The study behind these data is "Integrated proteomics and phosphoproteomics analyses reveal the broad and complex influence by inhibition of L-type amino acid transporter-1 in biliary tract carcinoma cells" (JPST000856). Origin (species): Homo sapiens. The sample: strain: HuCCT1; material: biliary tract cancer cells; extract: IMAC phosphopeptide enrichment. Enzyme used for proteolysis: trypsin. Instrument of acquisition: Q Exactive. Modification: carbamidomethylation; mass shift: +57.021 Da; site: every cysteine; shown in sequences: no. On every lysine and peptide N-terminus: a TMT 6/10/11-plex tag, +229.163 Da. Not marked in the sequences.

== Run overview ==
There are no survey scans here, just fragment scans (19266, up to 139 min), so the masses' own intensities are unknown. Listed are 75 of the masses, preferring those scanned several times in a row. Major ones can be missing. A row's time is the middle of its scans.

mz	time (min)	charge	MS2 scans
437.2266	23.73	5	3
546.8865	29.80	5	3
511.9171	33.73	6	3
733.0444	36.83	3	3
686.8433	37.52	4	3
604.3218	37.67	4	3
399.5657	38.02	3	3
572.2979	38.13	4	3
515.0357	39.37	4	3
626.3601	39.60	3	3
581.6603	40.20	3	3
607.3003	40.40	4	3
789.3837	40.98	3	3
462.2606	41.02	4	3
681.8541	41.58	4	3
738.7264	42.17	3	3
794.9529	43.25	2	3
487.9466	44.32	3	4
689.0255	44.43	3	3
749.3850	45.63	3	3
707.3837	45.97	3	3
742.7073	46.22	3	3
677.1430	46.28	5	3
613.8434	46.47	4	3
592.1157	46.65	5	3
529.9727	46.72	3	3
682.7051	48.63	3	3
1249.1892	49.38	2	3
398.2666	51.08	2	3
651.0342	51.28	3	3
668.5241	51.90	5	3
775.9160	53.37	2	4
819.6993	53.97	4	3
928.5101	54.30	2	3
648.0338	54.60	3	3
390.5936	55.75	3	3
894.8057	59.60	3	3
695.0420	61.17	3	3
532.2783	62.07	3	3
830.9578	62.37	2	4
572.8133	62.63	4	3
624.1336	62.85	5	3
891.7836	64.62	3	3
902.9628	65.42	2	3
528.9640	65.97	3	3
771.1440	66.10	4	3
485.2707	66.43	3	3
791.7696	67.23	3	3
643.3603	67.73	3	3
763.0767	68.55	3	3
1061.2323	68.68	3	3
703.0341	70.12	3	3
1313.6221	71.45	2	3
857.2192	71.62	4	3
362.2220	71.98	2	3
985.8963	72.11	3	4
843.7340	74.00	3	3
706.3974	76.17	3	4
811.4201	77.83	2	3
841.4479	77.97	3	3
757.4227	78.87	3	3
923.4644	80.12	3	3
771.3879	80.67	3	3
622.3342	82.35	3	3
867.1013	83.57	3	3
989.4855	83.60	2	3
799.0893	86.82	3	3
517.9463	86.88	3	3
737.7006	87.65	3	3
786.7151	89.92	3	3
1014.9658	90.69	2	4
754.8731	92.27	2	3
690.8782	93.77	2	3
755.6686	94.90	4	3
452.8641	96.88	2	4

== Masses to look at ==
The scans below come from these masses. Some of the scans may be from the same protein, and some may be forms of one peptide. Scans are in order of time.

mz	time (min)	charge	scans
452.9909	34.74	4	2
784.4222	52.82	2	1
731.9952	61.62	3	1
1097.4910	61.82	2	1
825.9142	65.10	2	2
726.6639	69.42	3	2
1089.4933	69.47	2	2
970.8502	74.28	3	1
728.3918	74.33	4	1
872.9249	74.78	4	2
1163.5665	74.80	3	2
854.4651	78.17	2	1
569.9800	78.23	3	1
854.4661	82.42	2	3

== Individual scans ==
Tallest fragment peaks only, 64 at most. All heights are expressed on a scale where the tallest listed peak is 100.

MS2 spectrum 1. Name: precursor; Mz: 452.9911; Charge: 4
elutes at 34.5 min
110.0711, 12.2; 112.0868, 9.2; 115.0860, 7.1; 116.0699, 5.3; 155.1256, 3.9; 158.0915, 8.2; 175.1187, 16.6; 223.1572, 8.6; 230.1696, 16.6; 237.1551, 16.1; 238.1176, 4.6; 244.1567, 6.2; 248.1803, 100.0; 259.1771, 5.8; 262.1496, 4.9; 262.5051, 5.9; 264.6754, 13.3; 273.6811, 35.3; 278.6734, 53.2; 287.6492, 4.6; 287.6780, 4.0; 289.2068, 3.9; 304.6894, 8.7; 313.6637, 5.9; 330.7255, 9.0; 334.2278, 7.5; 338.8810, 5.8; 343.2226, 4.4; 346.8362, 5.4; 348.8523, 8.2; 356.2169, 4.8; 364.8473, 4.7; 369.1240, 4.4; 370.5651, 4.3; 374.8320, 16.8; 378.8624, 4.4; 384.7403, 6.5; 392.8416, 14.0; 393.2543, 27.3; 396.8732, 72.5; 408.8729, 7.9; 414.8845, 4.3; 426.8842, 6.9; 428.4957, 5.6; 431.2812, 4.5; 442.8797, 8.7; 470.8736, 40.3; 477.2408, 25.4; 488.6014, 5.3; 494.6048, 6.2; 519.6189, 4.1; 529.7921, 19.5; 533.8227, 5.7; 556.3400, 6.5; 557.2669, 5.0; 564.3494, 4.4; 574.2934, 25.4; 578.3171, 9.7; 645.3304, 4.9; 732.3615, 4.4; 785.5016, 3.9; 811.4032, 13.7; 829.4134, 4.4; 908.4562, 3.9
Peptide call: ARSRT[Phospho]PPSAPSQSR picked at isotope +2 (moderate, 80%) or ARS[Phospho]RTPPSAPSQSR picked at isotope +2 (very weak, 15%)
Protein: Serine/arginine repetitive matrix protein 2 (SRRM2, Q9UQ35)
Marked peaks (best match): R-17 immonium = 112.09, y1-17 = 158.09, y1 = 175.12, whole tag = 230.17, y2 = 262.15, y5^2+ = 287.65, y4 = 477.24, y5-17 = 557.27, y5 = 574.29, y6 = 645.33, y7 = 732.36, y8-18 = 811.40, y8 = 829.41, y9-18 = 908.46

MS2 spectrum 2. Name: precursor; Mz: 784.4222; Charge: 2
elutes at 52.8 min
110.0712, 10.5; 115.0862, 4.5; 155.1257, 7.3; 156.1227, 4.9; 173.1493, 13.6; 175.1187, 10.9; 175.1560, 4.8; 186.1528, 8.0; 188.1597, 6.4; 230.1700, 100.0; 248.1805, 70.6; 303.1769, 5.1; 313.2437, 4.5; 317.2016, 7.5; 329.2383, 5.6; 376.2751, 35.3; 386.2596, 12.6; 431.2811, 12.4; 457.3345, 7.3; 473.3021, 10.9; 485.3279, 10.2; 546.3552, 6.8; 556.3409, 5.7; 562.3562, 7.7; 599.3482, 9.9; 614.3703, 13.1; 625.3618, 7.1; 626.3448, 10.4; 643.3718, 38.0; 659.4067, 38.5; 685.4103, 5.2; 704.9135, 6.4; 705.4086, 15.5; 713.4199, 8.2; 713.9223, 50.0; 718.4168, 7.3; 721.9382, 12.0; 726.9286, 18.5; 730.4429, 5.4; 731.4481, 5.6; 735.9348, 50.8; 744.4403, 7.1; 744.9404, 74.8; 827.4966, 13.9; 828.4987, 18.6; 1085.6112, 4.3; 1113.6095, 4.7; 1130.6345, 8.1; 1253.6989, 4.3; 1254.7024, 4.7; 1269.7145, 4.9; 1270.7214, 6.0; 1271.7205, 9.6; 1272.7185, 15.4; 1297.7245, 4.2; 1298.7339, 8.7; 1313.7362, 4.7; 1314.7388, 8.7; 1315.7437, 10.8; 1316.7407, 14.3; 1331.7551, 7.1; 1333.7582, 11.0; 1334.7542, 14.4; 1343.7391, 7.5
Peptide call: SRTS[Phospho]PAPWK (moderate, 65%) or SRT[Phospho]SPAPWK (very weak, 30%)
Protein: Serine/arginine repetitive matrix protein 2 (SRRM2, Q9UQ35)
Marked peaks (best match): whole tag = 230.17, b1 = 317.20, y1 = 376.28, b2 = 473.30, a3 = 546.36, b3-18 = 556.34, y2 = 562.36, b4-98 = 643.37, y3 = 659.41, y4-17 = 713.42, y4 = 730.44, y5 = 827.50

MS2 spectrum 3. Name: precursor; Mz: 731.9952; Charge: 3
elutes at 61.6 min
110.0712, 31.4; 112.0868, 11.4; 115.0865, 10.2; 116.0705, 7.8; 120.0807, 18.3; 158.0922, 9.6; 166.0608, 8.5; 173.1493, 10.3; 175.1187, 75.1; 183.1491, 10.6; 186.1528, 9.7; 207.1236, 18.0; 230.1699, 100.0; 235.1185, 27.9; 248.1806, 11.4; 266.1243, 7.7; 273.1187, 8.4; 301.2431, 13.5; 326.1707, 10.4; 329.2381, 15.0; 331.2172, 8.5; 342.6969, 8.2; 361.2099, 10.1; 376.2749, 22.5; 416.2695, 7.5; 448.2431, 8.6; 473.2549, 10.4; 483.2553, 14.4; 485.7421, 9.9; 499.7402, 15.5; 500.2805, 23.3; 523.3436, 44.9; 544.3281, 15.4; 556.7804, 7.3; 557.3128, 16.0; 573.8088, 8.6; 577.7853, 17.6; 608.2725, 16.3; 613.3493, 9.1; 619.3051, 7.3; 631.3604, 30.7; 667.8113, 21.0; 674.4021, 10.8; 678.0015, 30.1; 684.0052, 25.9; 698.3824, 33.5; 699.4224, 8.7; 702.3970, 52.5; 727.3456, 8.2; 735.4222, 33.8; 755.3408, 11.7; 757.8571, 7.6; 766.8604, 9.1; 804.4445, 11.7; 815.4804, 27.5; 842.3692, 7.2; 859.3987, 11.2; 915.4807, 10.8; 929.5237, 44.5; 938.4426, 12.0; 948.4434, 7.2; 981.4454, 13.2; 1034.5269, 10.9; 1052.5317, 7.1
Peptide call: MSCFSRPSM[Oxidation]S[Phospho]PTPLDR (moderate, 80%) or MSCFSRPS[Phospho]M[Oxidation]SPTPLDR (very weak, 15%)
Protein: Serine/arginine repetitive matrix protein 2 (SRRM2, Q9UQ35)
Marked peaks (best match): R-17 immonium = 112.09, F immonium = 120.08, y1-17 = 158.09, y1 = 175.12, whole tag = 230.17, y2-17 = 273.12, int(PLD) = 326.17, b1 = 361.21, b2 = 448.24, y4-17 = 483.26, b6^2+ = 499.74, y4 = 500.28, b3 = 608.27, y6 = 698.38, a4 = 727.35, b4 = 755.34, b5 = 842.37, b6-17 = 981.45

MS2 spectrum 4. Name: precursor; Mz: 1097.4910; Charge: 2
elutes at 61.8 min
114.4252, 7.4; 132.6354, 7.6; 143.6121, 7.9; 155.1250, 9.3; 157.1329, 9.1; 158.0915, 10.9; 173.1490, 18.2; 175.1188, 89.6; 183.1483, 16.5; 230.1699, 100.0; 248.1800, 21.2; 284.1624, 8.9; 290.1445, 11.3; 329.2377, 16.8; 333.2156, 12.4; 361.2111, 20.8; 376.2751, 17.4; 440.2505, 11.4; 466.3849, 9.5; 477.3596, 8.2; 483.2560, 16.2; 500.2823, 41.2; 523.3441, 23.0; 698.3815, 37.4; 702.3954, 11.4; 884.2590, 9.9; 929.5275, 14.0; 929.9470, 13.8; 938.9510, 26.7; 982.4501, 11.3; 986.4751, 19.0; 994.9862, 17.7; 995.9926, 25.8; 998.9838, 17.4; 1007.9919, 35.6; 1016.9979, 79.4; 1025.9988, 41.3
Peptide call: MSCFSRPSM[Oxidation]S[Phospho]PTPLDR (moderate, 70%) or MSCFSRPS[Phospho]M[Oxidation]SPTPLDR (very weak, 5%) or MSCFS[Phospho]RPSM[Oxidation]SPTPLDR (very weak, 5%)
Protein: Serine/arginine repetitive matrix protein 2 (SRRM2, Q9UQ35), if the peptide is right
Marked peaks (best match): y1-17 = 158.09, y1 = 175.12, whole tag = 230.17, y2 = 290.14, a1 = 333.22, b1 = 361.21, y4-17 = 483.26, y4 = 500.28, y6 = 698.38

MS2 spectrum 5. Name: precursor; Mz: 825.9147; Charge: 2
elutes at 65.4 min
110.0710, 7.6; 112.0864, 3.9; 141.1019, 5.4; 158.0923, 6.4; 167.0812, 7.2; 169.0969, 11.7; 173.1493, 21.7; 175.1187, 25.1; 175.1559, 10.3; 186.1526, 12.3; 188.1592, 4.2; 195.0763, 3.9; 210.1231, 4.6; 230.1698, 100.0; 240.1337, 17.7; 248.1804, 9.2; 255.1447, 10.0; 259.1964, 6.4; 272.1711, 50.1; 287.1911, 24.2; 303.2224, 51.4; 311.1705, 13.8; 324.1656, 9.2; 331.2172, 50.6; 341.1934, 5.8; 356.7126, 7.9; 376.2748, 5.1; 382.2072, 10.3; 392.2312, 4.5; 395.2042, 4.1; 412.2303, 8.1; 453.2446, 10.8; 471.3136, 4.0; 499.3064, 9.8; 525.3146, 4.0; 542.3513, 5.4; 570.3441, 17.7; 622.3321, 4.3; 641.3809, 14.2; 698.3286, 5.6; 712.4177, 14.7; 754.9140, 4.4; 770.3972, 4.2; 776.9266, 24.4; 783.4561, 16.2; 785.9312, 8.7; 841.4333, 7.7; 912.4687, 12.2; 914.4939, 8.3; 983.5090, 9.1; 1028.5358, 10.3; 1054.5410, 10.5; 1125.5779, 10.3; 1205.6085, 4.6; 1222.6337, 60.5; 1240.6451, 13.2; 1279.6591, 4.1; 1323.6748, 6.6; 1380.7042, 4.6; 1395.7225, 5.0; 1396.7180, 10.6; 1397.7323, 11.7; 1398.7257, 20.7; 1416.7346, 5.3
Peptide call: TPAAAAAMNLAS[Phospho]PR (very strong, 99%)
Protein: Serine/arginine repetitive matrix protein 2 (SRRM2, Q9UQ35)
Marked peaks: R-17 immonium = 112.09, int(PA-28) = 141.10, y1-17 = 158.09, int(PA) = 169.10, y1 = 175.12, whole tag = 230.17, int(PAA) = 240.13, y2-17 = 255.14, y2 = 272.17, a1 = 303.22, int(PAAA) = 311.17, b1 = 331.22, y3-98 = 341.19, int(PAAAA) = 382.21, y4-98 = 412.23, int(PAAAAA) = 453.24, a3 = 471.31, b3 = 499.31, y5-98 = 525.31, a4 = 542.35, b4 = 570.34, b5 = 641.38, b6 = 712.42, y7-98 = 770.40, prec-98^2+ = 776.93, b7 = 783.46, y8-98 = 841.43, y9-98 = 912.47, b8 = 914.49, y10-98 = 983.51, b9 = 1028.54, y11-98 = 1054.54, y12-98 = 1125.58, y13-98 = 1222.63

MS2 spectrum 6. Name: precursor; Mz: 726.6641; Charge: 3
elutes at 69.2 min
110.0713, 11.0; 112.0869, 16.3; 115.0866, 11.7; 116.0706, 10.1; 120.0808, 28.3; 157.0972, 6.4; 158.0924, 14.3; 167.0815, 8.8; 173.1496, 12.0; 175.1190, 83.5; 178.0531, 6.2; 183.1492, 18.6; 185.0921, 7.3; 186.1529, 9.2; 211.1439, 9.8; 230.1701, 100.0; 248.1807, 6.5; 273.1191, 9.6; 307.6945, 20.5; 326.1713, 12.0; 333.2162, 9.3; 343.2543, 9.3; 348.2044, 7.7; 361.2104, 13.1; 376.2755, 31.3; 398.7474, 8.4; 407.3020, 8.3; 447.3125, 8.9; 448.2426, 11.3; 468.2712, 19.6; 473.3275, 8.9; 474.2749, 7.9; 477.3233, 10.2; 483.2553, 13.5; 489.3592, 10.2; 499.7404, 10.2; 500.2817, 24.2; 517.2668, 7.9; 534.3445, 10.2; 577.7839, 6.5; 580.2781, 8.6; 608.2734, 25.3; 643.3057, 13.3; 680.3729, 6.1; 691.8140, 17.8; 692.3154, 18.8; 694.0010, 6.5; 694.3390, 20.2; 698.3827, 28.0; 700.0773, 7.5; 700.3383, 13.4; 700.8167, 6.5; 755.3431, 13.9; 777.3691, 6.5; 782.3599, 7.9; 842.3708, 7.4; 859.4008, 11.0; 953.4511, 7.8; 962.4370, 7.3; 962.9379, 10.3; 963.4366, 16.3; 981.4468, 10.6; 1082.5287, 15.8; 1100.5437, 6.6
Peptide call: MSCFSRPSMS[Phospho]PTPLDR (strong, 90%) or MSCFSRPS[Phospho]MSPTPLDR (very weak, 5%)
Protein: Serine/arginine repetitive matrix protein 2 (SRRM2, Q9UQ35)
Marked peaks (best match): R-17 immonium = 112.09, F immonium = 120.08, y1-17 = 158.09, y1 = 175.12, whole tag = 230.17, y2-17 = 273.12, int(PLD) = 326.17, a1 = 333.22, b1 = 361.21, b2 = 448.24, y4-17 = 483.26, b6^2+ = 499.74, y4 = 500.28, a3 = 580.28, b3 = 608.27, y6-18 = 680.37, b10-98^2+ = 691.81, b10-98^2+ isotope = 692.32, prec-98^3+ = 694.00, y6 = 698.38, b4 = 755.34, b5 = 842.37, b15-98^2+ = 953.45, b6-17 = 981.45, y10-98 = 1082.53

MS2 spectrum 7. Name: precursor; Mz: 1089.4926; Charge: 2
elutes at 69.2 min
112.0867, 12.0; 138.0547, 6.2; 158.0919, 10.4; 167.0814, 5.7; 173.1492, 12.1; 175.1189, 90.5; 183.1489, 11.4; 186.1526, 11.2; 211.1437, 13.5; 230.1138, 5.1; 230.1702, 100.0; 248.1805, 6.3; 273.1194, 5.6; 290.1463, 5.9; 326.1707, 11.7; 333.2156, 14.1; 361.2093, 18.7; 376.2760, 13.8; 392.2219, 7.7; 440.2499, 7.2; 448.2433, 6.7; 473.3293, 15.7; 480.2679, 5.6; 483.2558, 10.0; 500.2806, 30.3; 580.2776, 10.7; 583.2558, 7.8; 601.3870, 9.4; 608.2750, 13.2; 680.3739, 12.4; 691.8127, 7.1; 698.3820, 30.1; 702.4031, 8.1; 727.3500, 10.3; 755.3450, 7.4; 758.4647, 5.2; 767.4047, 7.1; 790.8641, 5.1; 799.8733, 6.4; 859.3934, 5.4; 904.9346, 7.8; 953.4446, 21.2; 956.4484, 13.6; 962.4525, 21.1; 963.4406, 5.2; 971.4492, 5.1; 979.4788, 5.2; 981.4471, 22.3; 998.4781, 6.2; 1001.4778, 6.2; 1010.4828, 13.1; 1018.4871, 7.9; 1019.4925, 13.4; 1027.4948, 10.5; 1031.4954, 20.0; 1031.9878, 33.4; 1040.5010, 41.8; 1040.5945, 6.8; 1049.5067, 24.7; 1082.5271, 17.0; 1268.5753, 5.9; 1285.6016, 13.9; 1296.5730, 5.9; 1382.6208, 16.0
The same neutral mass as scan 6, at another charge and at about the same time. Recurring here: that scan's b1, b2, b3, b4, y1, y4 and y6.
Peptide call: MSCFSRPSMS[Phospho]PTPLDR (very strong, 98%)
Protein: Serine/arginine repetitive matrix protein 2 (SRRM2, Q9UQ35)
Marked peaks: R-17 immonium = 112.09, y1-17 = 158.09, y1 = 175.12, int(PL-28) = 183.15, int(PL) = 211.14, whole tag = 230.17, y2-17 = 273.12, y2 = 290.15, int(PLD) = 326.17, a1 = 333.22, b1 = 361.21, b2 = 448.24, y4-17 = 483.26, y4 = 500.28, a3 = 580.28, b3 = 608.28, y6-18 = 680.37, b10-98^2+ = 691.81, y6 = 698.38, a4 = 727.35, b4 = 755.35, y7-98 = 767.40, b12-98^2+ = 790.86, b15-98^2+ = 953.44, b6-17 = 981.45, b6 = 998.48, prec-98^2+ = 1040.50, y10-98 = 1082.53, b9-17 = 1296.57, b10-98 = 1382.62

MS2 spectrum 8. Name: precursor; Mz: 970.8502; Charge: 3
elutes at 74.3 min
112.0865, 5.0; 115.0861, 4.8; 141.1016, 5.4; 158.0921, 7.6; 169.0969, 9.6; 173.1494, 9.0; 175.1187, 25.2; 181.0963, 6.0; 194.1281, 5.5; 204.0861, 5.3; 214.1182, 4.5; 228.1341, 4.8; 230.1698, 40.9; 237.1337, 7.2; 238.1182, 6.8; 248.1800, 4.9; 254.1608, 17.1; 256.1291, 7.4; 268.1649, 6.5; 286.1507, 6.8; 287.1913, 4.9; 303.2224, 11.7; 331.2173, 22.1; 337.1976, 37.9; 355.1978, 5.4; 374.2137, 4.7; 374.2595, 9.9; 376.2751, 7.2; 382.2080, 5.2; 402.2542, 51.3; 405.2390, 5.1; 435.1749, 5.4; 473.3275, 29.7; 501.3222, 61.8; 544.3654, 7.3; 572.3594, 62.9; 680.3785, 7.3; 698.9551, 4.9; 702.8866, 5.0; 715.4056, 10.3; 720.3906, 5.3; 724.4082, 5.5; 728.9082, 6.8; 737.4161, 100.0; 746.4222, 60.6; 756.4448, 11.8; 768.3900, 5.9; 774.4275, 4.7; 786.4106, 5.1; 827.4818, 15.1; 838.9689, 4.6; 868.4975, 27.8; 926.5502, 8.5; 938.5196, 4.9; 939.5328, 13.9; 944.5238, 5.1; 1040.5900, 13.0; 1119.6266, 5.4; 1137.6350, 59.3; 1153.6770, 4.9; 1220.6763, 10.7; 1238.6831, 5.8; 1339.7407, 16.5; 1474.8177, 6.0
Peptide call: TAVAPSAVNLADPRT[Phospho]PTAPAVNLAGAR (strong, 95%) or TAVAPSAVNLADPRTPT[Phospho]APAVNLAGAR (very weak, 5%)
Protein: Serine/arginine repetitive matrix protein 2 (SRRM2, Q9UQ35)
Marked peaks (best match): R-17 immonium = 112.09, int(AP-28) = 141.10, y1-17 = 158.09, int(AP) = 169.10, y1 = 175.12, int(VN) = 214.12, int(NL) = 228.13, whole tag = 230.17, int(APS-18) = 238.12, int(PR) = 254.16, int(APS) = 256.13, int(VAP) = 268.16, y3-17 = 286.15, a1 = 303.22, b1 = 331.22, int(VAPS) = 355.20, y4 = 374.21, a2 = 374.26, int(PAVN) = 382.21, b2 = 402.25, int(PRT[Phospho]) = 435.17, a3 = 473.33, b3 = 501.32, a4 = 544.37, b4 = 572.36, y15-98^2+ = 737.42, b6 = 756.44, y15^2+ = 786.41, b7 = 827.48, y9 = 868.50, b8 = 926.55, y10 = 939.53, b9 = 1040.59, y12-18 = 1119.63, y12 = 1137.64, b10 = 1153.68, y13-98 = 1220.68, b12 = 1339.74

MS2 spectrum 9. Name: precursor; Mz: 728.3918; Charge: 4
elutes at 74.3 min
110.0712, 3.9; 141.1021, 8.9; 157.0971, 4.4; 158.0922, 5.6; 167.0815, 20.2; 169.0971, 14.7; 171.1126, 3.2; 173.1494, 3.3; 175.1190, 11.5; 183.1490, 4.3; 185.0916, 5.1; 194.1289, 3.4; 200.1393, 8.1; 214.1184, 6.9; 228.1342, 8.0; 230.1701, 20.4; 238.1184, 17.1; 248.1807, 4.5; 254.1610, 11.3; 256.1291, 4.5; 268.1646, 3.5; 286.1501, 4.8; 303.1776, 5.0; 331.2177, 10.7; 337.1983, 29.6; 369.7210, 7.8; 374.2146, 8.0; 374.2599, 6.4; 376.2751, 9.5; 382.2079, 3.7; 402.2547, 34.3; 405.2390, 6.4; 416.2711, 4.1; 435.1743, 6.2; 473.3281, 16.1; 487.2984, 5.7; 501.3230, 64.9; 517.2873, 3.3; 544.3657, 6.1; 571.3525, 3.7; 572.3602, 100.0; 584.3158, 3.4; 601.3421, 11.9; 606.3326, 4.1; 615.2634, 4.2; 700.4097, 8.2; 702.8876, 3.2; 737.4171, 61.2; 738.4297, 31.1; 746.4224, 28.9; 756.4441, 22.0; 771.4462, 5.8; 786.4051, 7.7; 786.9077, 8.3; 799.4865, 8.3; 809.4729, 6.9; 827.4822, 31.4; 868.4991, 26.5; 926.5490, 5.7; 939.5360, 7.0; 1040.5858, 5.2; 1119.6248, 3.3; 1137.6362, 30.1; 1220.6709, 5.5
Same neutral mass as scan 8, at another charge and at about the same time. The peaks in common include that scan's b8, b9, y1, y4, y9, y10, y12 and y15^2+.
Peptide call: TAVAPSAVNLADPRT[Phospho]PTAPAVNLAGAR (very strong, 98%)
Protein: Serine/arginine repetitive matrix protein 2 (SRRM2, Q9UQ35)
Marked peaks: int(AP-28) = 141.10, int(PS-28) = 157.10, y1-17 = 158.09, int(PS-18) = 167.08, int(AP) = 169.10, int(AV) = 171.11, y1 = 175.12, int(PS) = 185.09, int(NL-28) = 200.14, int(VN) = 214.12, int(NL) = 228.13, whole tag = 230.17, int(APS-18) = 238.12, int(PR) = 254.16, int(APS) = 256.13, int(VAP) = 268.16, y3-17 = 286.15, y3 = 303.18, b1 = 331.22, y4 = 374.21, a2 = 374.26, int(PAVN) = 382.21, b2 = 402.25, int(PRT[Phospho]) = 435.17, a3 = 473.33, y5 = 487.30, b3 = 501.32, a4 = 544.37, b4 = 572.36, y6-17 = 584.32, y6 = 601.34, y7 = 700.41, y15-98^2+ = 737.42, b6-18 = 738.43, b6 = 756.44, y8 = 771.45, y15^2+ = 786.41, y15^2+ isotope = 786.91, a7 = 799.49, b7-18 = 809.47, b7 = 827.48, y9 = 868.50, b8 = 926.55, y10 = 939.54, b9 = 1040.59, y12-18 = 1119.62, y12 = 1137.64, y13-98 = 1220.67

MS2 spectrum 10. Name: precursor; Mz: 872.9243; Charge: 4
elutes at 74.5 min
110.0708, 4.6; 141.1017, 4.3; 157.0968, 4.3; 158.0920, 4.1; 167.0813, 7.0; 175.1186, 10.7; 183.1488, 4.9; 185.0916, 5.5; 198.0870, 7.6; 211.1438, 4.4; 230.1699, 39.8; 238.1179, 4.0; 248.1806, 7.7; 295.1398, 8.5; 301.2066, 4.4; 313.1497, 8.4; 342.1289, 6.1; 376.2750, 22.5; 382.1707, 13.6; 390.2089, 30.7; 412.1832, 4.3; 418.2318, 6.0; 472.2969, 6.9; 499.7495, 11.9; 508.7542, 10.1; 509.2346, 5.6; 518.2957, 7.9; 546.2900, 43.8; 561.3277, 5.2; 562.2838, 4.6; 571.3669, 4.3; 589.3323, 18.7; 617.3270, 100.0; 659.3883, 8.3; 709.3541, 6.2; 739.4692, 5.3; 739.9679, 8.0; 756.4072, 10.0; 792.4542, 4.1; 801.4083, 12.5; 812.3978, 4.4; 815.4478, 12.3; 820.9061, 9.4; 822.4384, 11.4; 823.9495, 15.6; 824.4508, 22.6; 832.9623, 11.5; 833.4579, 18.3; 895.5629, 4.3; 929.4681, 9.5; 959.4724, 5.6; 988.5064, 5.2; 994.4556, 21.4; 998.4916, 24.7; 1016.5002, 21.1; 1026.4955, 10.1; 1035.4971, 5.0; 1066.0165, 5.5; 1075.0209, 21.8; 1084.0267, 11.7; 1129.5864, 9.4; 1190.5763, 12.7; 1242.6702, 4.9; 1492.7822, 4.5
Peptide call: MGQAPSQSLLPPAQDQPRS[Phospho]PVPSAFSDQSR (strong, 90%)
Protein: Serine/arginine repetitive matrix protein 2 (SRRM2, Q9UQ35)
Marked peaks: int(PS-28) = 157.10, y1-17 = 158.09, int(PS-18) = 167.08, y1 = 175.12, int(LP-28) = 183.15, int(PS) = 185.09, int(LP) = 211.14, whole tag = 230.17, int(PSQ-18) = 295.14, int(PSQ) = 313.15, y3 = 390.21, int(PAQD) = 412.18, b2 = 418.23, int(PPAQD) = 509.23, a3 = 518.30, b3 = 546.29, a4 = 589.33, b4 = 617.33, b6 = 801.41, y15-98^2+ = 820.91, b7 = 929.47, a8 = 988.51, y9 = 994.46, b8-18 = 998.49, b8 = 1016.50, y19-98^2+ = 1026.50, y20-98^2+ = 1075.02, b9 = 1129.59, y11 = 1190.58, b10 = 1242.67

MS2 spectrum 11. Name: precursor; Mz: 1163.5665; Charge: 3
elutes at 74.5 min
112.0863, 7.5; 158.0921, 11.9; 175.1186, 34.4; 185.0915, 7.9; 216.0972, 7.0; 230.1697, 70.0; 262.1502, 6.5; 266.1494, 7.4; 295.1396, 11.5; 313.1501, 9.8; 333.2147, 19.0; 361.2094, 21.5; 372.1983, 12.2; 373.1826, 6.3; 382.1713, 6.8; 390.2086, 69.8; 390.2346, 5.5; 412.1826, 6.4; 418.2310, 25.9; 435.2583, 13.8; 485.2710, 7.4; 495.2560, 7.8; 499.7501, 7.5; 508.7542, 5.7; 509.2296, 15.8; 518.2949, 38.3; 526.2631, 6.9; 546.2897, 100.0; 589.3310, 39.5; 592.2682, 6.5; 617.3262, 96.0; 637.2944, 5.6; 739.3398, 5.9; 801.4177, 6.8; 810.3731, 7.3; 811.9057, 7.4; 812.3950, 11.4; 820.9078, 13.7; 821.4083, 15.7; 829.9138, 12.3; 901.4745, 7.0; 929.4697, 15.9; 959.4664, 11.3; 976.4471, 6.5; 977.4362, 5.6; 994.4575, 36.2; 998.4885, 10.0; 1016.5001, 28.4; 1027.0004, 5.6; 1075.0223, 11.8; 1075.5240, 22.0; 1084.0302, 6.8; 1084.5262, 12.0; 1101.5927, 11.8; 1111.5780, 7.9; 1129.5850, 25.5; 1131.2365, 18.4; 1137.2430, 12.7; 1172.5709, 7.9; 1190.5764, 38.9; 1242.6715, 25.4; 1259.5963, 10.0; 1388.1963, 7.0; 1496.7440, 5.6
The same neutral mass as scan 10, at another charge and at about the same time. The peaks in common include that scan's b7, b8, b9, b10, y1, y3, y9 and y11.
Peptide call: MGQAPSQSLLPPAQDQPRS[Phospho]PVPSAFSDQSR (very strong, 99%)
Protein: Serine/arginine repetitive matrix protein 2 (SRRM2, Q9UQ35)
Marked peaks: R-17 immonium = 112.09, y1-17 = 158.09, y1 = 175.12, int(PS) = 185.09, int(SQ) = 216.10, whole tag = 230.17, y2 = 262.15, int(PPA) = 266.15, int(PSQ-18) = 295.14, int(PSQ) = 313.15, a1 = 333.21, b1 = 361.21, y3-18 = 372.20, y3-17 = 373.18, y3 = 390.21, a2 = 390.23, int(PAQD) = 412.18, b2 = 418.23, a3 = 518.29, b3 = 546.29, a4 = 589.33, y5 = 592.27, b4 = 617.33, int(PPAQDQ) = 637.29, y6 = 739.34, b6 = 801.42, y7 = 810.37, y15-98^2+ = 820.91, y15-98^2+ isotope = 821.41, a7 = 901.47, b7 = 929.47, y9-18 = 976.45, y9-17 = 977.44, y9 = 994.46, b8-18 = 998.49, b8 = 1016.50, y20-98^2+ = 1075.02, y10-18 = 1075.52, a9 = 1101.59, b9-18 = 1111.58, b9 = 1129.59, y11-18 = 1172.57, y11 = 1190.58, b10 = 1242.67, y12-98 = 1259.60

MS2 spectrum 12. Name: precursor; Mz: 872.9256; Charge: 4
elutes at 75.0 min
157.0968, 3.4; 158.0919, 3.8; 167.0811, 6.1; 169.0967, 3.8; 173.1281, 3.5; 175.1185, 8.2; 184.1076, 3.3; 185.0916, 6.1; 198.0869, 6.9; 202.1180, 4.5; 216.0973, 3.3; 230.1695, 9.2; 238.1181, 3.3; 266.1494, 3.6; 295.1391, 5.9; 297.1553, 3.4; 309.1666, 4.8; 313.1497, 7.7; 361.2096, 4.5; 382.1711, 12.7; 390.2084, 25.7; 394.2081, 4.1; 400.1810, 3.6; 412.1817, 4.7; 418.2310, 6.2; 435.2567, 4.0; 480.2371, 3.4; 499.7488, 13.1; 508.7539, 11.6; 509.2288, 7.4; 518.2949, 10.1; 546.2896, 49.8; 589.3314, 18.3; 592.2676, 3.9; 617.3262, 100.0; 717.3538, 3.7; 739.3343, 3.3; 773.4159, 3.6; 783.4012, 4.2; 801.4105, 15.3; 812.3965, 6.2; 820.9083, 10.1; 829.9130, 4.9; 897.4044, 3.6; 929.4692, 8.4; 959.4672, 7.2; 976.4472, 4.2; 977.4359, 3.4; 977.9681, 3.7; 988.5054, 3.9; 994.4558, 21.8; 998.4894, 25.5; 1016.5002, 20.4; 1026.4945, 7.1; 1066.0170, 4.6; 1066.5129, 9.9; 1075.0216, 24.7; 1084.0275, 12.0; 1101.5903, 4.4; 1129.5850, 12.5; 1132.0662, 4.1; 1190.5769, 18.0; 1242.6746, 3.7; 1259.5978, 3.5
The same neutral mass as scan 11, in a different charge state. Recurring here: scan 11's b9, b10, y1, y3, y5, y6, y9 and y11.
Peptide call: MGQAPSQSLLPPAQDQPRS[Phospho]PVPSAFSDQSR (very strong, 99%)
Protein: Serine/arginine repetitive matrix protein 2 (SRRM2, Q9UQ35)
Marked peaks: int(PS-28) = 157.10, y1-17 = 158.09, int(PS-18) = 167.08, int(AP) = 169.10, y1 = 175.12, int(PS) = 185.09, int(SQ-18) = 198.09, int(SQ) = 216.10, whole tag = 230.17, int(PPA) = 266.15, int(PSQ-18) = 295.14, int(QAP) = 297.16, int(PSQ) = 313.15, b1 = 361.21, y3 = 390.21, int(PPAQ) = 394.21, int(PSQS) = 400.18, int(PAQD) = 412.18, b2 = 418.23, a3 = 518.29, b3 = 546.29, a4 = 589.33, y5 = 592.27, b4 = 617.33, y6 = 739.33, a6 = 773.42, b6-18 = 783.40, b6 = 801.41, y15-98^2+ = 820.91, y8 = 897.40, b7 = 929.47, y9-18 = 976.45, y9-17 = 977.44, y18-98^2+ = 977.97, a8 = 988.51, y9 = 994.46, b8-18 = 998.49, b8 = 1016.50, y19-98^2+ = 1026.49, y20-98^2+ = 1075.02, a9 = 1101.59, b9 = 1129.59, y11 = 1190.58, b10 = 1242.67, y12-98 = 1259.60

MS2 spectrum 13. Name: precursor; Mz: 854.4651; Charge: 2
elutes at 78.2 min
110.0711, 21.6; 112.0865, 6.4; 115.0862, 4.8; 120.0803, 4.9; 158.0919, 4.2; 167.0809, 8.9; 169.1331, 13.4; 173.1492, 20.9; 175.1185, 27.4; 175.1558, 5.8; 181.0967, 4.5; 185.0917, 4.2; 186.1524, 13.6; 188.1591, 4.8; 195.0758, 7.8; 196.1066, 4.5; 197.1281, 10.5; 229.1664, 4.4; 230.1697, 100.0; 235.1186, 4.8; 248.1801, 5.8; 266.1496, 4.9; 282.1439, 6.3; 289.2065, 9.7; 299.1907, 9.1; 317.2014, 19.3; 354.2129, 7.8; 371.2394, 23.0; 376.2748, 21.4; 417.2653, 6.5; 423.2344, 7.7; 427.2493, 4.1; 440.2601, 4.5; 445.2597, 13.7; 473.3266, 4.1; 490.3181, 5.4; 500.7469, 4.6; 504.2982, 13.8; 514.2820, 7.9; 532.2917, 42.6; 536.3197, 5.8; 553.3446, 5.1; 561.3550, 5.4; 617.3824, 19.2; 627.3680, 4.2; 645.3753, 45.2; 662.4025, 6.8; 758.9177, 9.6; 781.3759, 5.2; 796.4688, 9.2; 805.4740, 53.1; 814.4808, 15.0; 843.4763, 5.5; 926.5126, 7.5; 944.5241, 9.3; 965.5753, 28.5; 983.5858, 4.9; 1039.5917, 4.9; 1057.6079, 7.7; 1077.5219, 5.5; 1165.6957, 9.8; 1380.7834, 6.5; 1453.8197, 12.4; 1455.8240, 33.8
Peptide call: SQSLPTTLLS[Phospho]PVR (very strong, 99%)
Protein: Protein ITPRID2 (ITPRID2, P28290)
Marked peaks: R-17 immonium = 112.09, y1-17 = 158.09, int(PV-28) = 169.13, y1 = 175.12, int(PV) = 197.13, whole tag = 230.17, a1 = 289.21, b1 = 317.20, y3-17 = 354.21, y3 = 371.24, a2 = 417.27, b2-18 = 427.25, y4-98 = 440.26, b2 = 445.26, a3 = 504.30, b3-18 = 514.28, b3 = 532.29, y5-98 = 553.34, a4 = 617.38, b4-18 = 627.37, b4 = 645.38, prec-98^2+ = 805.47, b6 = 843.48, b7-18 = 926.51, b7 = 944.52, y9-98 = 965.58, b8-18 = 1039.59, b8 = 1057.61, y11-98 = 1165.70

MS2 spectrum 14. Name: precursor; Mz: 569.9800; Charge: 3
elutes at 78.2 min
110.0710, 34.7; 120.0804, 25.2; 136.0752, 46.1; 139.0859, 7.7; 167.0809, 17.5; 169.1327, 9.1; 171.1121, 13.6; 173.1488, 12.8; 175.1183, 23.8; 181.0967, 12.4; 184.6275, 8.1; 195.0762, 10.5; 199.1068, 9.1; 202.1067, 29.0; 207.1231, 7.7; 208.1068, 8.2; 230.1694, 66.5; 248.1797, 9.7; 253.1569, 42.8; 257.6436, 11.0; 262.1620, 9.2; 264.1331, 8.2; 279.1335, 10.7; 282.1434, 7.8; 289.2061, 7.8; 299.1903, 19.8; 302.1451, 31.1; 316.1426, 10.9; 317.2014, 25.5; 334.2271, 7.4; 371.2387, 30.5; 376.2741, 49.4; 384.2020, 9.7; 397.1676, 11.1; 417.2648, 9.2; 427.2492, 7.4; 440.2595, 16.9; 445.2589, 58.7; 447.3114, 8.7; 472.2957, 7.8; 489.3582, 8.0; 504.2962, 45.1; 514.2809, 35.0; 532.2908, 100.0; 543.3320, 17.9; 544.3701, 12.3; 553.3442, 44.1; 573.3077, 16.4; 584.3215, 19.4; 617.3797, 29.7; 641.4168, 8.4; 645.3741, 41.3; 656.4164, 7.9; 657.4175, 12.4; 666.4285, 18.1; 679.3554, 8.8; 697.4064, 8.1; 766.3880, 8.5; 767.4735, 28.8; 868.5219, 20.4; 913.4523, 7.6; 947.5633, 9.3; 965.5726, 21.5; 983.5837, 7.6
The same neutral mass as scan 13, in a different charge state and at about the same time. Shared peaks include scan 13's b1, b2, b3, b4, y1 and y3.
Peptide call: SQSLPTTLLS[Phospho]PVR (very strong, 99%)
Protein: Protein ITPRID2 (ITPRID2, P28290)
Marked peaks: int(PT-28) = 171.11, y1 = 175.12, int(PT-18) = 181.10, int(PT) = 199.11, whole tag = 230.17, a1 = 289.21, b1 = 317.20, y3 = 371.24, a2 = 417.26, b2-18 = 427.25, y4-98 = 440.26, b2 = 445.26, a3 = 504.30, b3-18 = 514.28, b3 = 532.29, y5-98 = 553.34, a4 = 617.38, b4 = 645.37, y6-98 = 666.43, y7-98 = 767.47, y8-98 = 868.52, y9-98 = 965.57

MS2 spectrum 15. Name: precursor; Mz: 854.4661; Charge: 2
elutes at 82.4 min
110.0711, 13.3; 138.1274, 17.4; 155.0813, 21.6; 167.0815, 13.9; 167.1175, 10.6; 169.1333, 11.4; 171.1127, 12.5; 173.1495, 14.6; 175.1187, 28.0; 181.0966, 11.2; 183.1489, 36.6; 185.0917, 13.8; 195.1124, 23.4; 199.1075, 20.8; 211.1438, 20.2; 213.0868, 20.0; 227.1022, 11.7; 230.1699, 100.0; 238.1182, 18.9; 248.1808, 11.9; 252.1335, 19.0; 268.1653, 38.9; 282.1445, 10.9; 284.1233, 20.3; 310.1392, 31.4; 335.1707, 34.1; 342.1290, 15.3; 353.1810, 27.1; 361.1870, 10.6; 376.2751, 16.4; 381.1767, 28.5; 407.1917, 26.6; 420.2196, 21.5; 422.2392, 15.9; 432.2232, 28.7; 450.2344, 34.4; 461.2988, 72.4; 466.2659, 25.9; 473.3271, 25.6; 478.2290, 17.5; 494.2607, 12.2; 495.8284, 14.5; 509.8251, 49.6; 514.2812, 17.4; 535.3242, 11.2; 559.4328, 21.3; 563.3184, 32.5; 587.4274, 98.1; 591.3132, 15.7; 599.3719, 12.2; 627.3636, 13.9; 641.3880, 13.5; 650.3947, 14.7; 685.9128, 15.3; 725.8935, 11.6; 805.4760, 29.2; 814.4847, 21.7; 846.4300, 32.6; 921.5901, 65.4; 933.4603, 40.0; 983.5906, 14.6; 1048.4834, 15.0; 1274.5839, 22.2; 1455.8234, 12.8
Peptide call: SQS[Phospho]LPTTLLSPVR (moderate, 65%) or S[Phospho]QSLPTTLLSPVR (very weak, 20%)
Protein: Protein ITPRID2 (ITPRID2, P28290)
Marked peaks (best match): y1 = 175.12, whole tag = 230.17, b3-98 = 514.28, b4-98 = 627.36, prec-98^2+ = 805.48, y9 = 983.59

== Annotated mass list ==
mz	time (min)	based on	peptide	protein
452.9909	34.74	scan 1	ARSRT[Phospho]PPSAPSQSR picked at isotope +2 (site uncertain)	SRRM2
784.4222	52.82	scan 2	SRTS[Phospho]PAPWK (site uncertain)	SRRM2
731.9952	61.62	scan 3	MSCFSRPSM[Oxidation]S[Phospho]PTPLDR (site uncertain)	SRRM2
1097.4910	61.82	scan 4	MSCFSRPSM[Oxidation]S[Phospho]PTPLDR (uncertain)	SRRM2, if the peptide is right
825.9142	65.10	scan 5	TPAAAAAMNLAS[Phospho]PR	SRRM2
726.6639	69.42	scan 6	MSCFSRPSMS[Phospho]PTPLDR (site uncertain)	SRRM2
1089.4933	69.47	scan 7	MSCFSRPSMS[Phospho]PTPLDR	SRRM2
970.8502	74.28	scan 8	TAVAPSAVNLADPRT[Phospho]PTAPAVNLAGAR (site uncertain)	SRRM2
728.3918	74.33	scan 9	TAVAPSAVNLADPRT[Phospho]PTAPAVNLAGAR	SRRM2
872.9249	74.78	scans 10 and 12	MGQAPSQSLLPPAQDQPRS[Phospho]PVPSAFSDQSR	SRRM2
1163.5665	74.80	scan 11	MGQAPSQSLLPPAQDQPRS[Phospho]PVPSAFSDQSR	SRRM2
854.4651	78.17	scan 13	SQSLPTTLLS[Phospho]PVR	ITPRID2
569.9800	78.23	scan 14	SQSLPTTLLS[Phospho]PVR	ITPRID2
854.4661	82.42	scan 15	SQS[Phospho]LPTTLLSPVR (site uncertain)	ITPRID2

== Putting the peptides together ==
- Scans 1, 2, 3, 5, 6, 7, 8, 9, 10, 11 and 12: 6 peptides of Serine/arginine repetitive matrix protein 2 (SRRM2, Q9UQ35). These scans cover residues 1854-1862, 2114-2129, 2261-2301, 2405-2418 and 2431-2460 of its 2752 residues. Scan 4 may belong here too.